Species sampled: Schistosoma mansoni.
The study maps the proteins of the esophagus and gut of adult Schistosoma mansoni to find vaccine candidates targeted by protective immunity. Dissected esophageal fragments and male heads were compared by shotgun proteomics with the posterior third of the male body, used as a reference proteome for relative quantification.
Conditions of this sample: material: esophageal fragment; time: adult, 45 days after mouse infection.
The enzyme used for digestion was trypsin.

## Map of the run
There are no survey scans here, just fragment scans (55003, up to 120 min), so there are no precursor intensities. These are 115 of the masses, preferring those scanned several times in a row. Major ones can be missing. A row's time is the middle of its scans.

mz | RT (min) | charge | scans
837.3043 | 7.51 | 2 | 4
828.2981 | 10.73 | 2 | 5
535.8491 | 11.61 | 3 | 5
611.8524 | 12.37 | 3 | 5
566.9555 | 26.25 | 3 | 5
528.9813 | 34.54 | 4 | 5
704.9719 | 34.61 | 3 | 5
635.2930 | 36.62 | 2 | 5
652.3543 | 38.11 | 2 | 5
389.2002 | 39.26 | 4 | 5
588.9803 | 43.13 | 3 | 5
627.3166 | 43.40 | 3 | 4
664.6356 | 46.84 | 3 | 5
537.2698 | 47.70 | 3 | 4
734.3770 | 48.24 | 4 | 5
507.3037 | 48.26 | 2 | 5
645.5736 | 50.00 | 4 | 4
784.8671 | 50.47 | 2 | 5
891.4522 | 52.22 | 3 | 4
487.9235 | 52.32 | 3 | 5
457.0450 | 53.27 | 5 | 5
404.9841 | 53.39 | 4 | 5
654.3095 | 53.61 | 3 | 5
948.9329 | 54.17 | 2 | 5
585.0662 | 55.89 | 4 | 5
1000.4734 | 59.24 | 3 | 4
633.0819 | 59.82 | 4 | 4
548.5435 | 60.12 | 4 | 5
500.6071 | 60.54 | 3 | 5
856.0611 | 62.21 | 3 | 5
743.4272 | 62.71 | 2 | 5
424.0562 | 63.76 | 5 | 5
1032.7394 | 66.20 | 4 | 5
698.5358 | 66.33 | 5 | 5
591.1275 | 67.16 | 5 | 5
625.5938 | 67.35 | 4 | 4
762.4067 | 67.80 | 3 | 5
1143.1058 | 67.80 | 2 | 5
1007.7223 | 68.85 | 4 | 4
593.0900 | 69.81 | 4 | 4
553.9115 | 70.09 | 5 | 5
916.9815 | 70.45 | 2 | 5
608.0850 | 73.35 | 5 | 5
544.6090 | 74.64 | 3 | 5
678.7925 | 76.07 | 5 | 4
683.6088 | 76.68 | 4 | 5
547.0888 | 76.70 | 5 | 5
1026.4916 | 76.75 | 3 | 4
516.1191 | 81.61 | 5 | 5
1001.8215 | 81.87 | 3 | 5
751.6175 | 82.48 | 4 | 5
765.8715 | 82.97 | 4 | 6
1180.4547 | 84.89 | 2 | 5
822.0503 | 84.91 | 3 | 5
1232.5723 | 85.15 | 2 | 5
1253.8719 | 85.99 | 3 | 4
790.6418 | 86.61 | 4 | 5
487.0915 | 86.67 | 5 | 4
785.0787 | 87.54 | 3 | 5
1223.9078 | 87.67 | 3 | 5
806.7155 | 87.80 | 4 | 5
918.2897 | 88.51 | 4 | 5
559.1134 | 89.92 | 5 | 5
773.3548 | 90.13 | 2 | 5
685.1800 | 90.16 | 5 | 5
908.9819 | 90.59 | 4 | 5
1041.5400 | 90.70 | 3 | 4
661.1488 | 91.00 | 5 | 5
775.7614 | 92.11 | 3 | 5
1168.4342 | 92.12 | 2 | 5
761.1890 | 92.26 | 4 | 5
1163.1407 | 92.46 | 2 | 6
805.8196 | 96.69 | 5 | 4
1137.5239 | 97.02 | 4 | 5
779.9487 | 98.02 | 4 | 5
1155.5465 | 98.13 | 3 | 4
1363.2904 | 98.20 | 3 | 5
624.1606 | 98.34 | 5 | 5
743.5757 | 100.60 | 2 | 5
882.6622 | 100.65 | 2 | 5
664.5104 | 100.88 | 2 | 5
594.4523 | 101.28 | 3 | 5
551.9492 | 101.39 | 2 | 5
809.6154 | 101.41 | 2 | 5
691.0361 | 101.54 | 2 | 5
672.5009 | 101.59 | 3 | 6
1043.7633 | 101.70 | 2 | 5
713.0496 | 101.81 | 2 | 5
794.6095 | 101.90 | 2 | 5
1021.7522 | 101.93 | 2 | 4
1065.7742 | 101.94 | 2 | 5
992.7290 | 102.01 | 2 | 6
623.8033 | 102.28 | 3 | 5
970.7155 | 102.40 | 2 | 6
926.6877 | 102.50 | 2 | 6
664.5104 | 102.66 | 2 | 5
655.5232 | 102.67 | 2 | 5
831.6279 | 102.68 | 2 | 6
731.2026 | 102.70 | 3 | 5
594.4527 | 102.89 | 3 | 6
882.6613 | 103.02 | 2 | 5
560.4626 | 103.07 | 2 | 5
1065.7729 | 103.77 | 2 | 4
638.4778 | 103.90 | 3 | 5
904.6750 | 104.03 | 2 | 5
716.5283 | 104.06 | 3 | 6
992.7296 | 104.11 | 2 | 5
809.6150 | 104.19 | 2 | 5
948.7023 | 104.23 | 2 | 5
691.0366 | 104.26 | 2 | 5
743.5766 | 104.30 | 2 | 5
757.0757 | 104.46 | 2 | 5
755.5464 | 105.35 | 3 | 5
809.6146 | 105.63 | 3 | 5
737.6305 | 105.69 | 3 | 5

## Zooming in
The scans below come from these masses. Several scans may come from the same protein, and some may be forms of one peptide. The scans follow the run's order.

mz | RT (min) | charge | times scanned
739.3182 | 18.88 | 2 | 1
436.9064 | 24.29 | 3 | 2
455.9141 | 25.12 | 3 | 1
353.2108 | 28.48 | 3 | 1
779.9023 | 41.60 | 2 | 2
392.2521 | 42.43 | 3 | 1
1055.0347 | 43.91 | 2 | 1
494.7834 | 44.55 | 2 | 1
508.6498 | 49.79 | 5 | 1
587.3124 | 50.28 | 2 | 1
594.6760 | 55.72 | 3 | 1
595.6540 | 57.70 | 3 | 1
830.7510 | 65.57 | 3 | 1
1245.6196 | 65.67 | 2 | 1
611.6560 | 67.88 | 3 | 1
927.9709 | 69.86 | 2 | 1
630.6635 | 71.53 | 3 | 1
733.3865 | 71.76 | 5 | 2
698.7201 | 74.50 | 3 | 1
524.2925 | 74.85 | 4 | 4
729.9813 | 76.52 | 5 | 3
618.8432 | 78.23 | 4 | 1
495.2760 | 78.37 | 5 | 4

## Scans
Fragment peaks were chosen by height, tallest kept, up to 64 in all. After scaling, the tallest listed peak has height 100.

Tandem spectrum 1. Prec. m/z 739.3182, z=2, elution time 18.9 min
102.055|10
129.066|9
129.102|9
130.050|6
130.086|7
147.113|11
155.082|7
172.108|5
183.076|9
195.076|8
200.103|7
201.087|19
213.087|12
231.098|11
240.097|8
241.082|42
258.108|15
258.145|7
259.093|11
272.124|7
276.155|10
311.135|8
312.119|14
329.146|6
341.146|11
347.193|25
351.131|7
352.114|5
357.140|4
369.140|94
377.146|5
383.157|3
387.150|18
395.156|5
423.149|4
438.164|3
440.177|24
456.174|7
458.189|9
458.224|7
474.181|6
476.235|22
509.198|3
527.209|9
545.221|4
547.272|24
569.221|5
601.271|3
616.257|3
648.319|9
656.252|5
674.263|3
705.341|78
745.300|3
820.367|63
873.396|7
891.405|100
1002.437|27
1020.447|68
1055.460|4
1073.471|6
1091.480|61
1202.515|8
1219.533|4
Leading candidate: EEQAEADGTAEAEK
Assignment confidence: 99%
Lower-ranked matches: -
From: Paramyosin (A0A3Q0KIP4)
Ions assigned:
  102.055 a1
  129.102 y1-H2O
  130.086 y1-NH3
  147.113 y1
  172.108 int QA-CO
  183.076 int AE-H2O
  200.103 int QA
  201.087 int AE
  231.098 a2
  240.097 int EQ-H2O
  241.082 b2-H2O
  258.108 int EQ
  258.145 y2-H2O
  259.093 b2
  272.124 int AEA
  276.155 y2
  311.135 int EQA-H2O
  329.146 int EQA
  347.193 y3
  369.140 b3-H2O
  387.150 b3
  440.177 b4-H2O
  458.189 b4
  458.224 y4-H2O
  476.235 y4
  547.272 y5
  569.221 b5-H2O
  601.271 y12-H2O²⁺
  648.319 y6
  705.341 y7
  820.367 y8
  873.396 y9-H2O
  891.405 y9
  1002.437 y10-H2O
  1020.447 y10
  1073.471 y11-H2O
  1091.480 y11
  1202.515 y12-NH3
  1219.533 y12

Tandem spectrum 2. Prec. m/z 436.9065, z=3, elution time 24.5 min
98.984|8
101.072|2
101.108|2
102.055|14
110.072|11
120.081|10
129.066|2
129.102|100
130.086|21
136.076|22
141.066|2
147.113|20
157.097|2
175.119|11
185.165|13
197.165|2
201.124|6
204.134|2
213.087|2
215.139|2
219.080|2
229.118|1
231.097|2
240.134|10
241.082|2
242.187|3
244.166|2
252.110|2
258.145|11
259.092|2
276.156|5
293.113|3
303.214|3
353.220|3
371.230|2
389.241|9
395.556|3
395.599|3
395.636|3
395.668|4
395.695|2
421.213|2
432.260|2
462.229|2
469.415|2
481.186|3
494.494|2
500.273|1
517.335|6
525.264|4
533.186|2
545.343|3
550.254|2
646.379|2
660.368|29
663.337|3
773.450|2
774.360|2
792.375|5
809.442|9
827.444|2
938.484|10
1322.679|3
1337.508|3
Leading candidate: LKEEYEKLEK
Assignment confidence: 99%
Lower-ranked matches: -
From: Paramyosin (A0A3Q0KIP4)
Ions assigned:
  101.108 imm(K)
  102.055 imm(E)
  129.102 y1-H2O
  130.086 y1-NH3
  136.076 imm(Y)
  147.113 y1
  242.187 b2
  258.145 y2-H2O
  276.156 y2
  353.220 b3-H2O
  371.230 b3
  389.241 y3
  500.273 b4
  517.335 y4
  525.264 y8-H2O²⁺
  550.254 int KEEY
  646.379 y5
  663.337 b5
  792.375 b6
  809.442 y6
  938.484 y7

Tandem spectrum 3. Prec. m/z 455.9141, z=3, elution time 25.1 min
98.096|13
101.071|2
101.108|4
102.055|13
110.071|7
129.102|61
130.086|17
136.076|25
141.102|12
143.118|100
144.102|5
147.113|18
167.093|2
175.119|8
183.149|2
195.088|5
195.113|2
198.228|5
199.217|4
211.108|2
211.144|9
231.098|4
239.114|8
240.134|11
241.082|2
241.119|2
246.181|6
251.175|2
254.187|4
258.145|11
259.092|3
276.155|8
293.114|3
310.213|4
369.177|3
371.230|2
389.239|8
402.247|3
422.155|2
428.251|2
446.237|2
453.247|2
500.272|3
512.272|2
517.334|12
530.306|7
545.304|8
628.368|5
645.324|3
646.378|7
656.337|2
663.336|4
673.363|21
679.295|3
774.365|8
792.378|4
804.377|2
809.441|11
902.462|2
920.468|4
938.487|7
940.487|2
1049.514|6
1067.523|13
Compared with scan 2, the neutral mass is about 57.02 Da heavier. The peaks in common include scan 2's y1, y2, y3, y4, y5, y6 and y7. Shifted by that mass: scan 2's b3 to 428.251.
Leading candidate: (cam)-LKEEYEKLEK
Assignment confidence: 75%
Lower-ranked matches: -
From: Paramyosin (A0A3Q0KIP4), if the peptide is right
Ions assigned:
  101.108 imm(K)
  102.055 imm(E)
  129.102 y1-H2O
  130.086 y1-NH3
  136.076 imm(Y)
  141.102 b2-H2O²⁺
  143.118 a1
  147.113 y1
  231.098 int EE-CO
  241.082 int EE-H2O
  258.145 y2-H2O
  259.092 int EE
  276.155 y2
  293.114 int EY
  371.230 y3-H2O
  389.239 y3
  422.155 int EEY
  428.251 b3
  500.272 int EKLE
  517.334 y4
  628.368 y5-H2O
  646.378 y5
  809.441 y6
  920.468 y7-H2O
  938.487 y7
  1049.514 y8-H2O
  1067.523 y8

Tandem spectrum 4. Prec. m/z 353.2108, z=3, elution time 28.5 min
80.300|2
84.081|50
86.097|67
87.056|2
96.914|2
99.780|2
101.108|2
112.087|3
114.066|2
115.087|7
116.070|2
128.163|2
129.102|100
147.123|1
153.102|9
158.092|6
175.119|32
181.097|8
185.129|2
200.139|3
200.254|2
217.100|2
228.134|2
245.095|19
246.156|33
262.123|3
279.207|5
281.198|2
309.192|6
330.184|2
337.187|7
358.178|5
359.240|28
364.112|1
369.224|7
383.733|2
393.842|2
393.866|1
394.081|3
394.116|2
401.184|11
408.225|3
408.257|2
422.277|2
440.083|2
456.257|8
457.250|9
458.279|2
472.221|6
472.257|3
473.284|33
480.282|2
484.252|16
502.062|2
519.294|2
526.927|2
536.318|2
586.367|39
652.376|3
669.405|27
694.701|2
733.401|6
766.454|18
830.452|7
Leading candidate: VKPM(ox)LNIAR
Assignment confidence: 99%
Lower-ranked matches: -
From: Paramyosin (A0A3Q0KIP4)
Ions assigned:
  84.081 imm(K-NH3)
  86.097 imm(L/I)
  87.056 imm(N)
  101.108 imm(K)
  112.087 imm(R-NH3)
  158.092 y1-NH3
  175.119 y1
  185.129 int IA
  200.139 int LN-CO
  217.100 int PM(ox)-CO
  228.134 int LN
  245.095 int PM(ox)
  246.156 y2
  358.178 int PM(ox)L
  359.240 y3
  456.257 y4-NH3
  472.221 int PM(ox)LN
  472.257 b4
  473.284 y4
  586.367 y5
  669.405 y6-CH4SO
  733.401 y6
  766.454 y7-CH4SO
  830.452 y7

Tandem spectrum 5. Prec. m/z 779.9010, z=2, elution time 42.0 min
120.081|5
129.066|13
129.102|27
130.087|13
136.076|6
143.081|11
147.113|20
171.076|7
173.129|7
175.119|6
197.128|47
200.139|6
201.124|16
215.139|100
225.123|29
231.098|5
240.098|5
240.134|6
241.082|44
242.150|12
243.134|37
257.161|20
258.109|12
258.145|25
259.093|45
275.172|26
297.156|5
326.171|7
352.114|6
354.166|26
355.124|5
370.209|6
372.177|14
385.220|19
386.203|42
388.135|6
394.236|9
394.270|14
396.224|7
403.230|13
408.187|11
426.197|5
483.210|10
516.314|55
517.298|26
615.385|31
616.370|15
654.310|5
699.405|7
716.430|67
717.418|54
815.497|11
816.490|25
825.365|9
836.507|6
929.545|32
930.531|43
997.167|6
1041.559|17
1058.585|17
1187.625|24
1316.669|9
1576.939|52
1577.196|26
Leading candidate: ELEEQN(deam)VTVLQQK
Assignment confidence: 85%
Lower-ranked matches: ELEEQ(deam)NVTVLQQK - 10%
From: Paramyosin (A0A3Q0KIP4)
Ions assigned (first sequence):
  129.102 y1-H2O
  130.087 y1-NH3
  147.113 y1
  173.129 int VT-CO
  201.124 int VT
  215.139 a2
  225.123 b2-H2O
  231.098 int EE-CO
  240.098 int EQ-H2O
  241.082 int EE-H2O
  242.150 int LQ
  243.134 b2
  257.161 y2-H2O
  258.109 int EQ
  258.145 y2-NH3
  259.093 int EE
  275.172 y2
  354.166 b3-H2O
  370.209 int LQQ
  372.177 b3
  385.220 y3-H2O
  386.203 y3-NH3
  403.230 y3
  483.210 b4-H2O
  516.314 y4
  615.385 y5
  699.405 y6-NH3
  716.430 y6
  815.497 y7
  825.365 b7-H2O
  930.531 y8
  1041.559 y9-NH3
  1058.585 y9
  1187.625 y10
  1316.669 y11

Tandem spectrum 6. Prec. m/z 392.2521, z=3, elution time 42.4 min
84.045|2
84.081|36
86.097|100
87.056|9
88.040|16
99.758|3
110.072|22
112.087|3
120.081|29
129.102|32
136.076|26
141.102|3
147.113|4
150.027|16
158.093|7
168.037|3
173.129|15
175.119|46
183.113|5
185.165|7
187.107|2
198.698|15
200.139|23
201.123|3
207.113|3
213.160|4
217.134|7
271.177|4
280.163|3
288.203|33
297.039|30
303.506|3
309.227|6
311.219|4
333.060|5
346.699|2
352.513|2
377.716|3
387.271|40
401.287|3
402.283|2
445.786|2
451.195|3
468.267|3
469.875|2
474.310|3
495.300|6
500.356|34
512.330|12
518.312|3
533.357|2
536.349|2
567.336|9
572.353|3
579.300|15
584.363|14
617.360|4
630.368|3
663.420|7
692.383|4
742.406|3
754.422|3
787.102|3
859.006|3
Leading candidate: NIRKYLVLR
Assignment confidence: 99%
Lower-ranked matches: -
From: Paramyosin (A0A3Q0KIP4)
Ions assigned:
  84.081 imm(K-NH3)
  86.097 imm(L/I)
  87.056 a1
  112.087 imm(R-NH3)
  136.076 imm(Y)
  158.093 y1-NH3
  175.119 y1
  185.165 int LV-CO
  200.139 a2
  213.160 int LV
  271.177 y2-NH3
  288.203 y2
  387.271 y3
  474.310 y7²⁺
  495.300 b4-NH3
  500.356 y4
  512.330 b4
  663.420 y5
Likely also present: LRDHGLLAKPTHDTIIR (5+), giving y3 401.287, b5 579.300, y5 617.360, b6 692.383, y6 754.422

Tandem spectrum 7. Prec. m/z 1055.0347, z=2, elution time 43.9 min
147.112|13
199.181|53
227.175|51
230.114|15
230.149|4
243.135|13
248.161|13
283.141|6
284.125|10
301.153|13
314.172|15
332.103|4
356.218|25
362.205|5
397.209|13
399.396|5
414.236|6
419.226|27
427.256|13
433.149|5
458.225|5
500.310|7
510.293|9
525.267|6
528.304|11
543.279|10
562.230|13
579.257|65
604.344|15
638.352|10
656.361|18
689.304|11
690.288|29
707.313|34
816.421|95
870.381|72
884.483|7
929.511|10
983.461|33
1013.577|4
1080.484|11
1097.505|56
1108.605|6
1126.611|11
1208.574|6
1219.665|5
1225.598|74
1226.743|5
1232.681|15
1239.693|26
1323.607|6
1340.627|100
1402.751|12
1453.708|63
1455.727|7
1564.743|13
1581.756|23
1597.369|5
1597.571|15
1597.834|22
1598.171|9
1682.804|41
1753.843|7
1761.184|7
Leading candidate: ILEATQLDKNLYQC(cam)GNTK
Assignment confidence: 99%
Lower-ranked matches: -
From: Paramyosin (A0A3Q0KIP4)
Ions assigned:
  147.112 y1
  199.181 a2
  227.175 b2
  230.114 int TQ
  230.149 y2-H2O
  243.135 int LE
  248.161 y2
  283.141 int ATQ-H2O
  301.153 int ATQ
  314.172 int LEA
  332.103 int C(cam)GN
  356.218 b3
  362.205 y3
  414.236 int ATQL
  419.226 y4
  427.256 b4
  433.149 int C(cam)GNT
  458.225 int TQLD
  500.310 a5
  510.293 b5-H2O
  528.304 b5
  562.230 y5-NH3
  579.257 y5
  638.352 b6-H2O
  656.361 b6
  689.304 y6-H2O
  690.288 y6-NH3
  707.313 y6
  870.381 y7
  884.483 b8
  983.461 y8
  1080.484 y9-NH3
  1097.505 y9
  1108.605 b10-H2O
  1126.611 b10
  1208.574 y10-NH3
  1225.598 y10
  1239.693 b11
  1323.607 y11-NH3
  1340.627 y11
  1402.751 b12
  1453.708 y12
  1564.743 y13-NH3
  1581.756 y13
  1682.804 y14
  1753.843 y15

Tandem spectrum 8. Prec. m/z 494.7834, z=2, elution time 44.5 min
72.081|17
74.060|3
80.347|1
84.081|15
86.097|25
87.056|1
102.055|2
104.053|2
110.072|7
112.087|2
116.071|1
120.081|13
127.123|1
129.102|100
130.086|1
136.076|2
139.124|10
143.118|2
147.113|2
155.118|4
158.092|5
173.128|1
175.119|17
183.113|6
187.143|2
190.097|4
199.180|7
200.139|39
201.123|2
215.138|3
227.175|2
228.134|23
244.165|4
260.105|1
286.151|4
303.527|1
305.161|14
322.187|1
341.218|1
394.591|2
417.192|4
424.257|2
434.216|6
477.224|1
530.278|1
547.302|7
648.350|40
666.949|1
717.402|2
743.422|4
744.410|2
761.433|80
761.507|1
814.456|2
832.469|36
Leading candidate: (cam)-VALTLMQR
Assignment confidence: 85%
Lower-ranked matches: -
From: Paramyosin (A0A3Q0KIP4)
Ions assigned:
  72.081 imm(V)
  74.060 imm(T)
  86.097 imm(L/I)
  104.053 imm(M)
  112.087 imm(R-NH3)
  129.102 a1
  158.092 y1-NH3
  175.119 y1
  187.143 int LT-CO
  200.139 a2
  215.138 int LT
  228.134 b2
  260.105 int MQ
  286.151 y2-NH3
  341.218 b3
  417.192 y3-NH3
  424.257 b4-H2O
  434.216 y3
  530.278 y4-NH3
  547.302 y4
  648.350 y5
  743.422 y6-H2O
  744.410 y6-NH3
  761.433 y6
  814.456 b7
  832.469 y7

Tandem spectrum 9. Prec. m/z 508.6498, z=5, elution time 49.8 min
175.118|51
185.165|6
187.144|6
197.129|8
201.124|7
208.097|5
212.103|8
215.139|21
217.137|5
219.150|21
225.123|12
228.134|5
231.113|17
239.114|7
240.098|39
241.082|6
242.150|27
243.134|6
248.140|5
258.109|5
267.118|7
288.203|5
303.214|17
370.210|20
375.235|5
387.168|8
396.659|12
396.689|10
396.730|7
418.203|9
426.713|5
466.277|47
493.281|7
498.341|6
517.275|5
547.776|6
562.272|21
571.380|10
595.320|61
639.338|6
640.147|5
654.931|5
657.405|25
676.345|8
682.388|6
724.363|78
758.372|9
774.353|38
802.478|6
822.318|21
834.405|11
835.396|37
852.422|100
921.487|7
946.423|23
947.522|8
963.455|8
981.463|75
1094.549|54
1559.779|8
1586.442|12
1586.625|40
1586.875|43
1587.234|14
Leading candidate: LQQFFNHHM(ox)FVLEQEEYKR
Assignment confidence: 99%
Lower-ranked matches: -
From: Paramyosin (A0A3Q0KIP4)
Ions assigned:
  175.118 y1
  215.139 int LE-CO
  225.123 b2-NH3
  240.098 int EQ-H2O
  242.150 b2
  243.134 int LE
  258.109 int EQ
  303.214 y2
  370.210 b3
  418.203 y6-NH3²⁺
  426.713 y6²⁺
  466.277 y3
  517.275 b4
  547.776 y8²⁺
  595.320 y4
  724.363 y5
  834.405 y6-H2O
  835.396 y6-NH3
  852.422 y6
  963.455 y7-H2O
  981.463 y7
  1094.549 y8

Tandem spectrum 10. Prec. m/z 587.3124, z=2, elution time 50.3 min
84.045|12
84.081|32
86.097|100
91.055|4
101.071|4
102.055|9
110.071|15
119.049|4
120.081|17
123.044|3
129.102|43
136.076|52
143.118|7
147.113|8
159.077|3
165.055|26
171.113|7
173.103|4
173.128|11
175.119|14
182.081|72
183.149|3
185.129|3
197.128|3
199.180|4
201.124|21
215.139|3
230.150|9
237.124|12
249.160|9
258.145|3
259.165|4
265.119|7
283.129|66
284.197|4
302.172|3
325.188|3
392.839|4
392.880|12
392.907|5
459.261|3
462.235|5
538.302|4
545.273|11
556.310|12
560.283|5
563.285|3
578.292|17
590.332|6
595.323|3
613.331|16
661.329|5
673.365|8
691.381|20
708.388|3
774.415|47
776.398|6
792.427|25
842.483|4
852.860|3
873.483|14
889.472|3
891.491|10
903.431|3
Leading candidate: TKGGSFLTVTY
Assignment confidence: 99%
Lower-ranked matches: -
From: Paramyosin (A0A3Q0KIP4)
Ions assigned:
  84.081 imm(K-NH3)
  86.097 imm(L/I)
  120.081 imm(F)
  136.076 imm(Y)
  173.128 int TV-CO
  182.081 y1
  197.128 int LT-H2O
  201.124 int TV
  215.139 int LT
  230.150 b2
  265.119 y2-H2O
  283.129 y2
  302.172 int TVT
  560.283 b6-H2O
  578.292 b6
  673.365 b7-H2O
  691.381 b7
  774.415 b8-H2O
  792.427 b8
  873.483 b9-H2O
  891.491 b9

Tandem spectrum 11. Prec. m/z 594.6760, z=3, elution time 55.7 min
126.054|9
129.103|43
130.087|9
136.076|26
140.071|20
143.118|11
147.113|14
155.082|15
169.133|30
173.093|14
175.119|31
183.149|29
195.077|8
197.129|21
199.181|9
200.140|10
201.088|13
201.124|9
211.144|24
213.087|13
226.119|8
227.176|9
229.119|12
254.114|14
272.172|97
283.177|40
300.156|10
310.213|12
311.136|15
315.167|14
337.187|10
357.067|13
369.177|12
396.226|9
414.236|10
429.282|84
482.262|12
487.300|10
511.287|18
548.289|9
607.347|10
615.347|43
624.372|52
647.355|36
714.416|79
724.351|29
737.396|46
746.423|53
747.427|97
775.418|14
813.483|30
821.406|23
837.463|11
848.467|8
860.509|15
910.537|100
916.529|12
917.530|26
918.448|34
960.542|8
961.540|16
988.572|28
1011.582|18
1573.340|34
Leading candidate: PLVSNLFTPVVGEPGKK
Assignment confidence: 99%
Lower-ranked matches: -
From: Paramyosin (A0A3Q0KIP4)
Ions assigned:
  129.103 y1-H2O
  130.087 y1-NH3
  147.113 y1
  183.149 a2
  211.144 b2
  283.177 int PGK
  310.213 b3
  315.167 int SNL
  414.236 int LVSN
  429.282 y4
  482.262 int PVVGE
  511.287 b5
  607.347 b6-NH3
  615.347 y6
  624.372 b6
  714.416 y7
  813.483 y8
  910.537 y9
  1011.582 y10

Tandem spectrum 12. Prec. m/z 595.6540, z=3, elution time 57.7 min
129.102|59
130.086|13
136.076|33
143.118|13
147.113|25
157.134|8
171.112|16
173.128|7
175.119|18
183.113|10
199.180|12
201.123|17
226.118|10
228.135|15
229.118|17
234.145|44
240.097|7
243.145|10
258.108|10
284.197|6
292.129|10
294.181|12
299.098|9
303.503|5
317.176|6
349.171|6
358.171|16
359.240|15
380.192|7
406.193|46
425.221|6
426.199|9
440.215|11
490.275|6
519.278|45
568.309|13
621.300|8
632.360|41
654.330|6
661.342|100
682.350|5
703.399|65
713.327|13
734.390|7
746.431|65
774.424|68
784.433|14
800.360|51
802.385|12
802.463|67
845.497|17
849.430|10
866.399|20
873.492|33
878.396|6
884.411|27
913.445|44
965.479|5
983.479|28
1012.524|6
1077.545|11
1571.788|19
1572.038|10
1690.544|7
Leading candidate: NKDPLNDSVVALLGDSK
Assignment confidence: 99%
Lower-ranked matches: -
From: Paramyosin (A0A3Q0KIP4)
Ions assigned:
  129.102 y1-H2O
  130.086 y1-NH3
  147.113 y1
  226.118 b2-NH3
  234.145 y2
  243.145 b2
  284.197 int VAL
  349.171 y3
  358.171 b3
  406.193 y4
  440.215 int DPLN
  519.278 y5
  568.309 b5
  632.360 y6
  682.350 b6
  703.399 y7
  802.463 y8
  866.399 b8-H2O
  884.411 b8
  983.479 b9

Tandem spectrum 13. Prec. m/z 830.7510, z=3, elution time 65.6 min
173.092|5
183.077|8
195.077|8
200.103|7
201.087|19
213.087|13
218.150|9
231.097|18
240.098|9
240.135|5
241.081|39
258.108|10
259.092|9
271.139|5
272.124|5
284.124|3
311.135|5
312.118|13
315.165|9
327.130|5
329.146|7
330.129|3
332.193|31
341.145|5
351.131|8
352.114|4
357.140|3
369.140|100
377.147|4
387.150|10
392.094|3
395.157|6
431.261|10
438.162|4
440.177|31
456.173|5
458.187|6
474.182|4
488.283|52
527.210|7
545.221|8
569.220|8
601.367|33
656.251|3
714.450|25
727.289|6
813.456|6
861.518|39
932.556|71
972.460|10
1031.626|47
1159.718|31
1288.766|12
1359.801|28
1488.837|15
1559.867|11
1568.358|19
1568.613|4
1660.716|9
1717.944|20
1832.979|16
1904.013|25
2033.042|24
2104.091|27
Relative to scan 1, the neutral mass is about 1012.61 Da heavier. The peaks in common include scan 1's b2, b3 and b4. Shifted by that mass: scan 1's y1 to 1159.718 (y11 here), y2 to 1288.766 (y12 here), y3 to 1359.801 (y13 here), y4 to 1488.837 (y14 here), y5 to 1559.867 (y15 here).
Leading candidate: EEQAEADGTAEAEKVAFLLGVNAK
Assignment confidence: 99%
Lower-ranked matches: -
From: Paramyosin (A0A3Q0KIP4)
Ions assigned:
  173.092 int TA
  183.077 int AE-H2O
  200.103 int QA
  201.087 int AE
  218.150 y2
  231.097 a2
  240.098 int EQ-H2O
  241.081 b2-H2O
  258.108 int EQ
  259.092 b2
  271.139 int GVN
  272.124 int AEA
  311.135 int EQA-H2O
  312.118 int EAE-H2O
  315.165 y3-NH3
  329.146 int EQA
  330.129 int EAE
  332.193 y3
  369.140 b3-H2O
  387.150 b3
  431.261 y4
  440.177 b4-H2O
  458.187 b4
  488.283 y5
  569.220 b5-H2O
  601.367 y6
  714.450 y7
  861.518 y8
  932.556 y9
  1031.626 y10
  1159.718 y11
  1288.766 y12
  1359.801 y13
  1488.837 y14
  1559.867 y15
  1717.944 y17
  1832.979 y18
  1904.013 y19
  2033.042 y20
  2104.091 y21

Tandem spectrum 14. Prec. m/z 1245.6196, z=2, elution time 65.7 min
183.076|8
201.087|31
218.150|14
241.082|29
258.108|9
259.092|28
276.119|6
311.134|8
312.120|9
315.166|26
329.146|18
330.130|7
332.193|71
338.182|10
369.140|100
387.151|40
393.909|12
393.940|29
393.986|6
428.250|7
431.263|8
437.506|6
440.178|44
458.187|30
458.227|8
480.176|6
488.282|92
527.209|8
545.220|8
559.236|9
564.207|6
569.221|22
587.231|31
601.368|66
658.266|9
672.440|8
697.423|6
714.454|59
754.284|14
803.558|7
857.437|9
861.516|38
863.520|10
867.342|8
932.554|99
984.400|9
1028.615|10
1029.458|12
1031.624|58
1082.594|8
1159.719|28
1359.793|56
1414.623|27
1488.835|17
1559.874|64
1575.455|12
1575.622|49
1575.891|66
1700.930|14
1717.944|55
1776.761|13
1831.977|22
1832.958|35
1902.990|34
Same neutral mass as scan 13, in a different charge state and at about the same time. The peaks in common include scan 13's y9, y10, y11, y13, y14, y15, y17 and y18.
Leading candidate: EEQAEADGTAEAEKVAFLLGVNAK
Assignment confidence: 99%
Lower-ranked matches: -
From: Paramyosin (A0A3Q0KIP4)
Ions assigned:
  183.076 int AE-H2O
  201.087 int AE
  218.150 y2
  241.082 b2-H2O
  258.108 int EQ
  259.092 b2
  311.134 int EQA-H2O
  312.120 int EAE-H2O
  315.166 y3-NH3
  329.146 int EQA
  330.130 int EAE
  332.193 y3
  369.140 b3-H2O
  387.151 b3
  428.250 int AEKV
  431.263 y4
  440.178 b4-H2O
  458.187 b4
  458.227 int EAEK
  488.282 y5
  559.236 a5
  569.221 b5-H2O
  587.231 b5
  601.368 y6
  658.266 b6
  697.423 y7-NH3
  714.454 y7
  861.516 y8
  932.554 y9
  984.400 b10-H2O
  1031.624 y10
  1159.719 y11
  1359.793 y13
  1488.835 y14
  1559.874 y15
  1700.930 y17-NH3
  1717.944 y17
  1832.958 y18

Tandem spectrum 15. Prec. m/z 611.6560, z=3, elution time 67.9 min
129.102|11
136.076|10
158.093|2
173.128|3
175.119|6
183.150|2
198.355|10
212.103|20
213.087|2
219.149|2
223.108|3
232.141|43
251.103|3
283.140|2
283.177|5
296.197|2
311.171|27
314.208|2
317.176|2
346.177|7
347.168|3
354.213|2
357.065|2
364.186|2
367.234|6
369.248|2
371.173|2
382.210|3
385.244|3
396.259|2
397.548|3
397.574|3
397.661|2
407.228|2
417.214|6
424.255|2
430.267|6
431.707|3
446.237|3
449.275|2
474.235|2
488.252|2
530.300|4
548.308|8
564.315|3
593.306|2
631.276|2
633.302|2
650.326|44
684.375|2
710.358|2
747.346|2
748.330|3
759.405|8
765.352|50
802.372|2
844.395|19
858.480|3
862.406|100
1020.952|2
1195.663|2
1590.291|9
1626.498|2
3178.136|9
Leading candidate: YSILAPNVIPDGFVDGR
Assignment confidence: 99%
Lower-ranked matches: -
From: Paramyosin (A0A3Q0KIP4)
Ions assigned:
  136.076 imm(Y)
  158.093 y1-NH3
  175.119 y1
  212.103 int PN
  213.087 int PD
  223.108 a2
  232.141 y2
  251.103 b2
  283.140 int APN
  296.197 int SIL-H2O
  311.171 int PNV
  314.208 int SIL
  346.177 b3-H2O
  347.168 y3
  364.186 b3
  382.210 int APNV
  385.244 int SILA
  424.255 int PNVI
  431.707 y8²⁺
  446.237 y4
  488.252 y9²⁺
  530.300 b5-H2O
  548.308 b5
  593.306 y5
  631.276 int PDGFVD
  633.302 y6-NH3
  650.326 y6
  747.346 y7-H2O
  748.330 y7-NH3
  759.405 b7
  765.352 y7
  844.395 y8-H2O
  858.480 b8
  862.406 y8

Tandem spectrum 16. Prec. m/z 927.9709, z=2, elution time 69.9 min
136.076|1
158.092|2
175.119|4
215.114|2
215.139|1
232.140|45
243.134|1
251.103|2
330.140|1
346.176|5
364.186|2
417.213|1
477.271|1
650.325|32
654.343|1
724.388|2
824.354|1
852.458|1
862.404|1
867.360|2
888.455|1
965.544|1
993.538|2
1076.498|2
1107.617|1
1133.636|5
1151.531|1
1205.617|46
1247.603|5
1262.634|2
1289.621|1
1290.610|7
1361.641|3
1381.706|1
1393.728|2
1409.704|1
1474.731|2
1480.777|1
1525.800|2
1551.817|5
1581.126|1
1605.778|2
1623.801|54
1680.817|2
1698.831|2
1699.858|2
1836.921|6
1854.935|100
Leading candidate: no peptide assigned

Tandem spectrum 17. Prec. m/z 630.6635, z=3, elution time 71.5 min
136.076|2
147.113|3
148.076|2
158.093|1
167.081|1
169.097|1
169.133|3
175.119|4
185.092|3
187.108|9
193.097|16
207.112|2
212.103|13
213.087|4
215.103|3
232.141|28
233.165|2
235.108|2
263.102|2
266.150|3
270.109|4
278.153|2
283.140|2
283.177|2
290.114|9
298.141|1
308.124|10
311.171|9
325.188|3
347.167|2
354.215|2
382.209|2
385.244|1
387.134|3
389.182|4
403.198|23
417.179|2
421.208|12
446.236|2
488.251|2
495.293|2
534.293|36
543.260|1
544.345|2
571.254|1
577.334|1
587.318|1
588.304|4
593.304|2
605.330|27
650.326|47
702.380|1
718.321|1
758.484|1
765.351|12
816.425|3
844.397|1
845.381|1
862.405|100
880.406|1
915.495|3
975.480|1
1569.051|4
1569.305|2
Compared with scan 15, this peptide measures about 57.02 Da heavier. Recurring here: scan 15's y2, y3, y4, y5, y6, y7, y8 and y9²⁺. Moved by the same mass: that scan's b2 to 308.124, b3 to 421.208, b5 to 605.330, b7 to 816.425, b8 to 915.495.
Leading candidate: (cam)-YSILAPNVIPDGFVDGR
Assignment confidence: 75%
Lower-ranked matches: -
From: Paramyosin (A0A3Q0KIP4), if the peptide is right
Ions assigned:
  136.076 imm(Y)
  158.093 y1-NH3
  169.097 int AP
  175.119 y1
  185.092 int PD-CO
  187.108 int VD-CO
  193.097 a1
  212.103 int PN
  213.087 int PD
  215.103 int VD
  232.141 y2
  270.109 int PDG
  283.140 int APN
  290.114 b2-H2O
  308.124 b2
  311.171 int PNV
  347.167 y3
  382.209 int APNV
  385.244 int SILA
  403.198 b3-H2O
  417.179 int PDGF
  421.208 b3
  446.236 y4
  488.251 y9²⁺
  534.293 b4
  577.334 a5
  587.318 b5-H2O
  593.304 y5
  605.330 b5
  650.326 y6
  702.380 b6
  765.351 y7
  816.425 b7
  844.397 y8-H2O
  845.381 y8-NH3
  862.405 y8
  915.495 b8
  975.480 y9

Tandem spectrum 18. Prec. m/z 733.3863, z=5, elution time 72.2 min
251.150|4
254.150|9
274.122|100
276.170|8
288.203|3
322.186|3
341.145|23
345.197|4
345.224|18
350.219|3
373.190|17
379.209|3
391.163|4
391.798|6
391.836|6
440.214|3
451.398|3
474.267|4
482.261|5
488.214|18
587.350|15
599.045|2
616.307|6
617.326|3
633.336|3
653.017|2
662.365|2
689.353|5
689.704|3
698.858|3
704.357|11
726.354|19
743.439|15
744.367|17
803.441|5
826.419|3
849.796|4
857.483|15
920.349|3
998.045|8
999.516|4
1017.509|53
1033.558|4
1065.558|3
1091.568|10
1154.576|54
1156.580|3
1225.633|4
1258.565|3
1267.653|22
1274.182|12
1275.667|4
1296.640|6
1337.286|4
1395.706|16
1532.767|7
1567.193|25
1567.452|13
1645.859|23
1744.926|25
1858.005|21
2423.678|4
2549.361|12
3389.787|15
Leading candidate: C(cam)IVPNEFKQPGVIDAHLVLHQLHC(cam)NGVLEGIR
Assignment confidence: 99%
Lower-ranked matches: -
From: Paramyosin (A0A3Q0KIP4)
Ions assigned:
  251.150 int HL
  254.150 int PGV
  274.122 b2
  276.170 int FK
  288.203 y2
  322.186 int AHL
  341.145 int PNE
  345.197 a3
  345.224 y3
  350.219 int HLV
  373.190 b3
  379.209 int LHQ
  391.163 int NEF
  440.214 int VPNE
  474.267 y4
  482.261 int PGVID
  488.214 int PNEF
  587.350 y5
  616.307 int PNEFK
  689.353 y12-H2O²⁺
  743.439 y7
  744.367 int PNEFKQ
  849.796 y23³⁺
  857.483 y8
  998.045 y17²⁺
  1017.509 y9
  1033.558 y18²⁺
  1154.576 y10
  1267.653 y11
  1274.182 y23²⁺
  1395.706 y12
  1532.767 y13
  1645.859 y14
  1744.926 y15
  1858.005 y16
  3389.787 y30

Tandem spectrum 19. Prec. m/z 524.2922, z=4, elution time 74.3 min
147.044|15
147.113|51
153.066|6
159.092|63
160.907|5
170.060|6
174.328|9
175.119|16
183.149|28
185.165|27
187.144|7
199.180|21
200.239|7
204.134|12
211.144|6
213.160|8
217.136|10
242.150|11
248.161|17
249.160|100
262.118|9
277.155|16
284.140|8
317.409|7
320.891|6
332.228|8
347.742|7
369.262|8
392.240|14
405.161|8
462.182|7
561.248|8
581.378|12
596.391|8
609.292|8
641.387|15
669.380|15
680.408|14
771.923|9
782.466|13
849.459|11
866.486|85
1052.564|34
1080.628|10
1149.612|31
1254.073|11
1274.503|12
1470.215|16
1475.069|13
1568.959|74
Leading candidate: YLVLRNWPWWRLYTK
Assignment confidence: 99%
Lower-ranked matches: -
From: Paramyosin (A0A3Q0KIP4)
Ions assigned:
  147.113 y1
  159.092 imm(W)
  185.165 int LV-CO
  213.160 int LV
  248.161 y2
  249.160 a2
  277.155 b2
  284.140 int WP
  369.262 int VLR
  680.408 y5
  849.459 y6-NH3
  866.486 y6
  1052.564 y7
  1149.612 y8

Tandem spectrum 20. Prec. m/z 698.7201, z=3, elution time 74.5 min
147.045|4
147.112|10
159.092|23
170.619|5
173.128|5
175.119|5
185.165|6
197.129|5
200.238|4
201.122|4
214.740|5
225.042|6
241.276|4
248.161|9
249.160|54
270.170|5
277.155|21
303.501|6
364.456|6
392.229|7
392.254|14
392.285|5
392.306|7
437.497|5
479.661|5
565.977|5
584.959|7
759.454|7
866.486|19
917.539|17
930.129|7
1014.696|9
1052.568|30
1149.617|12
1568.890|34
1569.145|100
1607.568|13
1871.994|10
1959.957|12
Same neutral mass as scan 19, in a different charge state and at about the same time. Recurring here: scan 19's b2, y1, y2, y6, y7 and y8.
Leading candidate: YLVLRNWPWWRLYTK
Assignment confidence: 99%
Lower-ranked matches: -
From: Paramyosin (A0A3Q0KIP4)
Ions assigned:
  147.112 y1
  159.092 imm(W)
  248.161 y2
  249.160 a2
  277.155 b2
  759.454 b6
  866.486 y6
  1052.568 y7
  1149.617 y8

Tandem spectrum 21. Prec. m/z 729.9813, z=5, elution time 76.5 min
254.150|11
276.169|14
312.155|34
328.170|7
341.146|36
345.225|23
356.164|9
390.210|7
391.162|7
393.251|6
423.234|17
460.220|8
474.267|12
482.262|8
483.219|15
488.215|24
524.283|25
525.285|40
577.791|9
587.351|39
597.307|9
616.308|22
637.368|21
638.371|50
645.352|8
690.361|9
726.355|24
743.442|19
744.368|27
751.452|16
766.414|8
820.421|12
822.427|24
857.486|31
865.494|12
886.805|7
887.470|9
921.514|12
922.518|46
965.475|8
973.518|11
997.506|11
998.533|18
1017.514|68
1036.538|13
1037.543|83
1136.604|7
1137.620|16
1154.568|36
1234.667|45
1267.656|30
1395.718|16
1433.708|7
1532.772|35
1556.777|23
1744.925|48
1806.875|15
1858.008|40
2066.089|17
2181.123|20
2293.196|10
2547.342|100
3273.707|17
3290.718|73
Compared with scan 18, this peptide measures about 17.02 Da lighter. Recurring here: scan 18's y8, y9, y10, y11, y12, y13, y15 and y16. Moved by the same mass: that scan's b3 to 356.164.
Leading candidate: C(pyrocam)IVPNEFKQPGVIDAHLVLHQLHC(cam)NGVLEGIR
Assignment confidence: 70%
Lower-ranked matches: -
From: Paramyosin (A0A3Q0KIP4), if the peptide is right
Ions assigned:
  254.150 int PGV
  276.169 int FK
  328.170 a3
  341.146 int PNE
  345.225 y3
  356.164 b3
  391.162 int NEF
  474.267 y4
  482.262 int PGVID
  488.215 int PNEF
  577.791 y10²⁺
  587.351 y5
  616.308 int PNEFK
  743.442 y7
  744.368 int PNEFKQ
  857.486 y8
  1017.514 y9
  1154.568 y10
  1267.656 y11
  1395.718 y12
  1532.772 y13
  1744.925 y15
  1858.008 y16
  2066.089 y18
  2181.123 y19
  2547.342 y23
  3273.707 y29-NH3
  3290.718 y29

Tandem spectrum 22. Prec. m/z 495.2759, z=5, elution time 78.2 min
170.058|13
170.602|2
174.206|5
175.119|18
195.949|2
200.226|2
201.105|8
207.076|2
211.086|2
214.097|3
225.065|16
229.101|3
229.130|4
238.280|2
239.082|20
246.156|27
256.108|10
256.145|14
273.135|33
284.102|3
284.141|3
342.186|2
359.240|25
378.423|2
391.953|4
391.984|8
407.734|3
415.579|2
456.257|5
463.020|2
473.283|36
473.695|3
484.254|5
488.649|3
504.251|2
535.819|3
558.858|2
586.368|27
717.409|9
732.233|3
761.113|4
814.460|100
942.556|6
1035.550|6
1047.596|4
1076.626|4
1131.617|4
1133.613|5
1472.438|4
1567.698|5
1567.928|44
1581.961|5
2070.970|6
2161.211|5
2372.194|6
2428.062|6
Against scan 4, the neutral mass is about 1414.73 Da heavier. Recurring here: that scan's y1, y2, y3, y4 and y5.
Leading candidate: NWPWWRLYTKVKPMLNIAR
Assignment confidence: 90%
Lower-ranked matches: -
From: Paramyosin (A0A3Q0KIP4)
Ions assigned:
  175.119 y1
  201.105 int PM-CO
  229.101 int PM
  229.130 y2-NH3
  246.156 y2
  256.145 int WP-CO
  273.135 a2
  284.102 b2-NH3
  284.141 int WP
  342.186 int PML
  359.240 y3
  407.734 y7²⁺
  456.257 y4-NH3
  473.283 y4
  586.368 y5
  717.409 y6
  814.460 y7
  942.556 y8

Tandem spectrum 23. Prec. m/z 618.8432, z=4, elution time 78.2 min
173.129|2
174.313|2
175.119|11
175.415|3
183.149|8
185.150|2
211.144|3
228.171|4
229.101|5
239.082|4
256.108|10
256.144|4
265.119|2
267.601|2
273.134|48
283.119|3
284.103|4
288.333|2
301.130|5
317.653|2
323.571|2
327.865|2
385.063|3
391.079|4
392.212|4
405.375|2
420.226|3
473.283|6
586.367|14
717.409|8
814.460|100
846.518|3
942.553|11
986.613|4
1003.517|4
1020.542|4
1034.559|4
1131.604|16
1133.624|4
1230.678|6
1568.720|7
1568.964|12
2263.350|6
Same neutral mass as scan 22, at another charge and at about the same time. Recurring here: scan 22's y1, y4, y5, y6, y7 and y8.
Leading candidate: NWPWWRLYTKVKPMLNIAR
Assignment confidence: 90%
Lower-ranked matches: -
From: Paramyosin (A0A3Q0KIP4)
Ions assigned:
  175.119 y1
  228.171 int KV
  229.101 int PM
  265.119 int YT
  273.134 a2
  283.119 b2-H2O
  284.103 b2-NH3
  301.130 b2
  473.283 y4
  586.367 y5
  717.409 y6
  814.460 y7
  942.553 y8

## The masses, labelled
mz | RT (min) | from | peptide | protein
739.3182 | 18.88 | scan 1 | EEQAEADGTAEAEK | Paramyosin (A0A3Q0KIP4)
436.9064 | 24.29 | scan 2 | LKEEYEKLEK | Paramyosin (A0A3Q0KIP4)
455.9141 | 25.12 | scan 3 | (cam)-LKEEYEKLEK (uncertain) | Paramyosin (A0A3Q0KIP4), if the peptide is right
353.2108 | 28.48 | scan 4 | VKPM(ox)LNIAR | Paramyosin (A0A3Q0KIP4)
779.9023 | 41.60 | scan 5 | ELEEQN(deam)VTVLQQK (site uncertain) | Paramyosin (A0A3Q0KIP4)
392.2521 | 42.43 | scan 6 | NIRKYLVLR | Paramyosin (A0A3Q0KIP4)
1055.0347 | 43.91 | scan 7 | ILEATQLDKNLYQC(cam)GNTK | Paramyosin (A0A3Q0KIP4)
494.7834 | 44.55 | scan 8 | (cam)-VALTLMQR | Paramyosin (A0A3Q0KIP4)
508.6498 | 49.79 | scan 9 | LQQFFNHHM(ox)FVLEQEEYKR | Paramyosin (A0A3Q0KIP4)
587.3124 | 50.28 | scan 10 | TKGGSFLTVTY | Paramyosin (A0A3Q0KIP4)
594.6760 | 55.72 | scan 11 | PLVSNLFTPVVGEPGKK | Paramyosin (A0A3Q0KIP4)
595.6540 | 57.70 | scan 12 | NKDPLNDSVVALLGDSK | Paramyosin (A0A3Q0KIP4)
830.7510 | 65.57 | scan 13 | EEQAEADGTAEAEKVAFLLGVNAK | Paramyosin (A0A3Q0KIP4)
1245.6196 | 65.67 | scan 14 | EEQAEADGTAEAEKVAFLLGVNAK | Paramyosin (A0A3Q0KIP4)
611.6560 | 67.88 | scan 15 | YSILAPNVIPDGFVDGR | Paramyosin (A0A3Q0KIP4)
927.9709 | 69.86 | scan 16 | unlabelled | -
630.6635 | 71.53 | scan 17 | (cam)-YSILAPNVIPDGFVDGR (uncertain) | Paramyosin (A0A3Q0KIP4), if the peptide is right
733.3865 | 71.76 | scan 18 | C(cam)IVPNEFKQPGVIDAHLVLHQLHC(cam)NGVLEGIR | Paramyosin (A0A3Q0KIP4)
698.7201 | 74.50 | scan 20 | YLVLRNWPWWRLYTK | Paramyosin (A0A3Q0KIP4)
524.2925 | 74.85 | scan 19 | YLVLRNWPWWRLYTK | Paramyosin (A0A3Q0KIP4)
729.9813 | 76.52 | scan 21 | C(pyrocam)IVPNEFKQPGVIDAHLVLHQLHC(cam)NGVLEGIR (uncertain) | Paramyosin (A0A3Q0KIP4), if the peptide is right
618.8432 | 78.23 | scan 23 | NWPWWRLYTKVKPMLNIAR | Paramyosin (A0A3Q0KIP4)
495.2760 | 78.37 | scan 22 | NWPWWRLYTKVKPMLNIAR | Paramyosin (A0A3Q0KIP4)

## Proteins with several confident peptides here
- Scans 1, 2, 4, 5, 6, 7, 8, 9, 10, 11, 12, 13, 14, 15, 18, 19, 20, 22 and 23: 16 peptides of Paramyosin (A0A3Q0KIP4). These scans cover residues 363-386, 478-496, 591-607, 609-636, 659-690, 709-725, 731-748, 795-830, 845-854 and 858-870 of its 1946 residues. Scans 3, 17 and 21 may belong here too.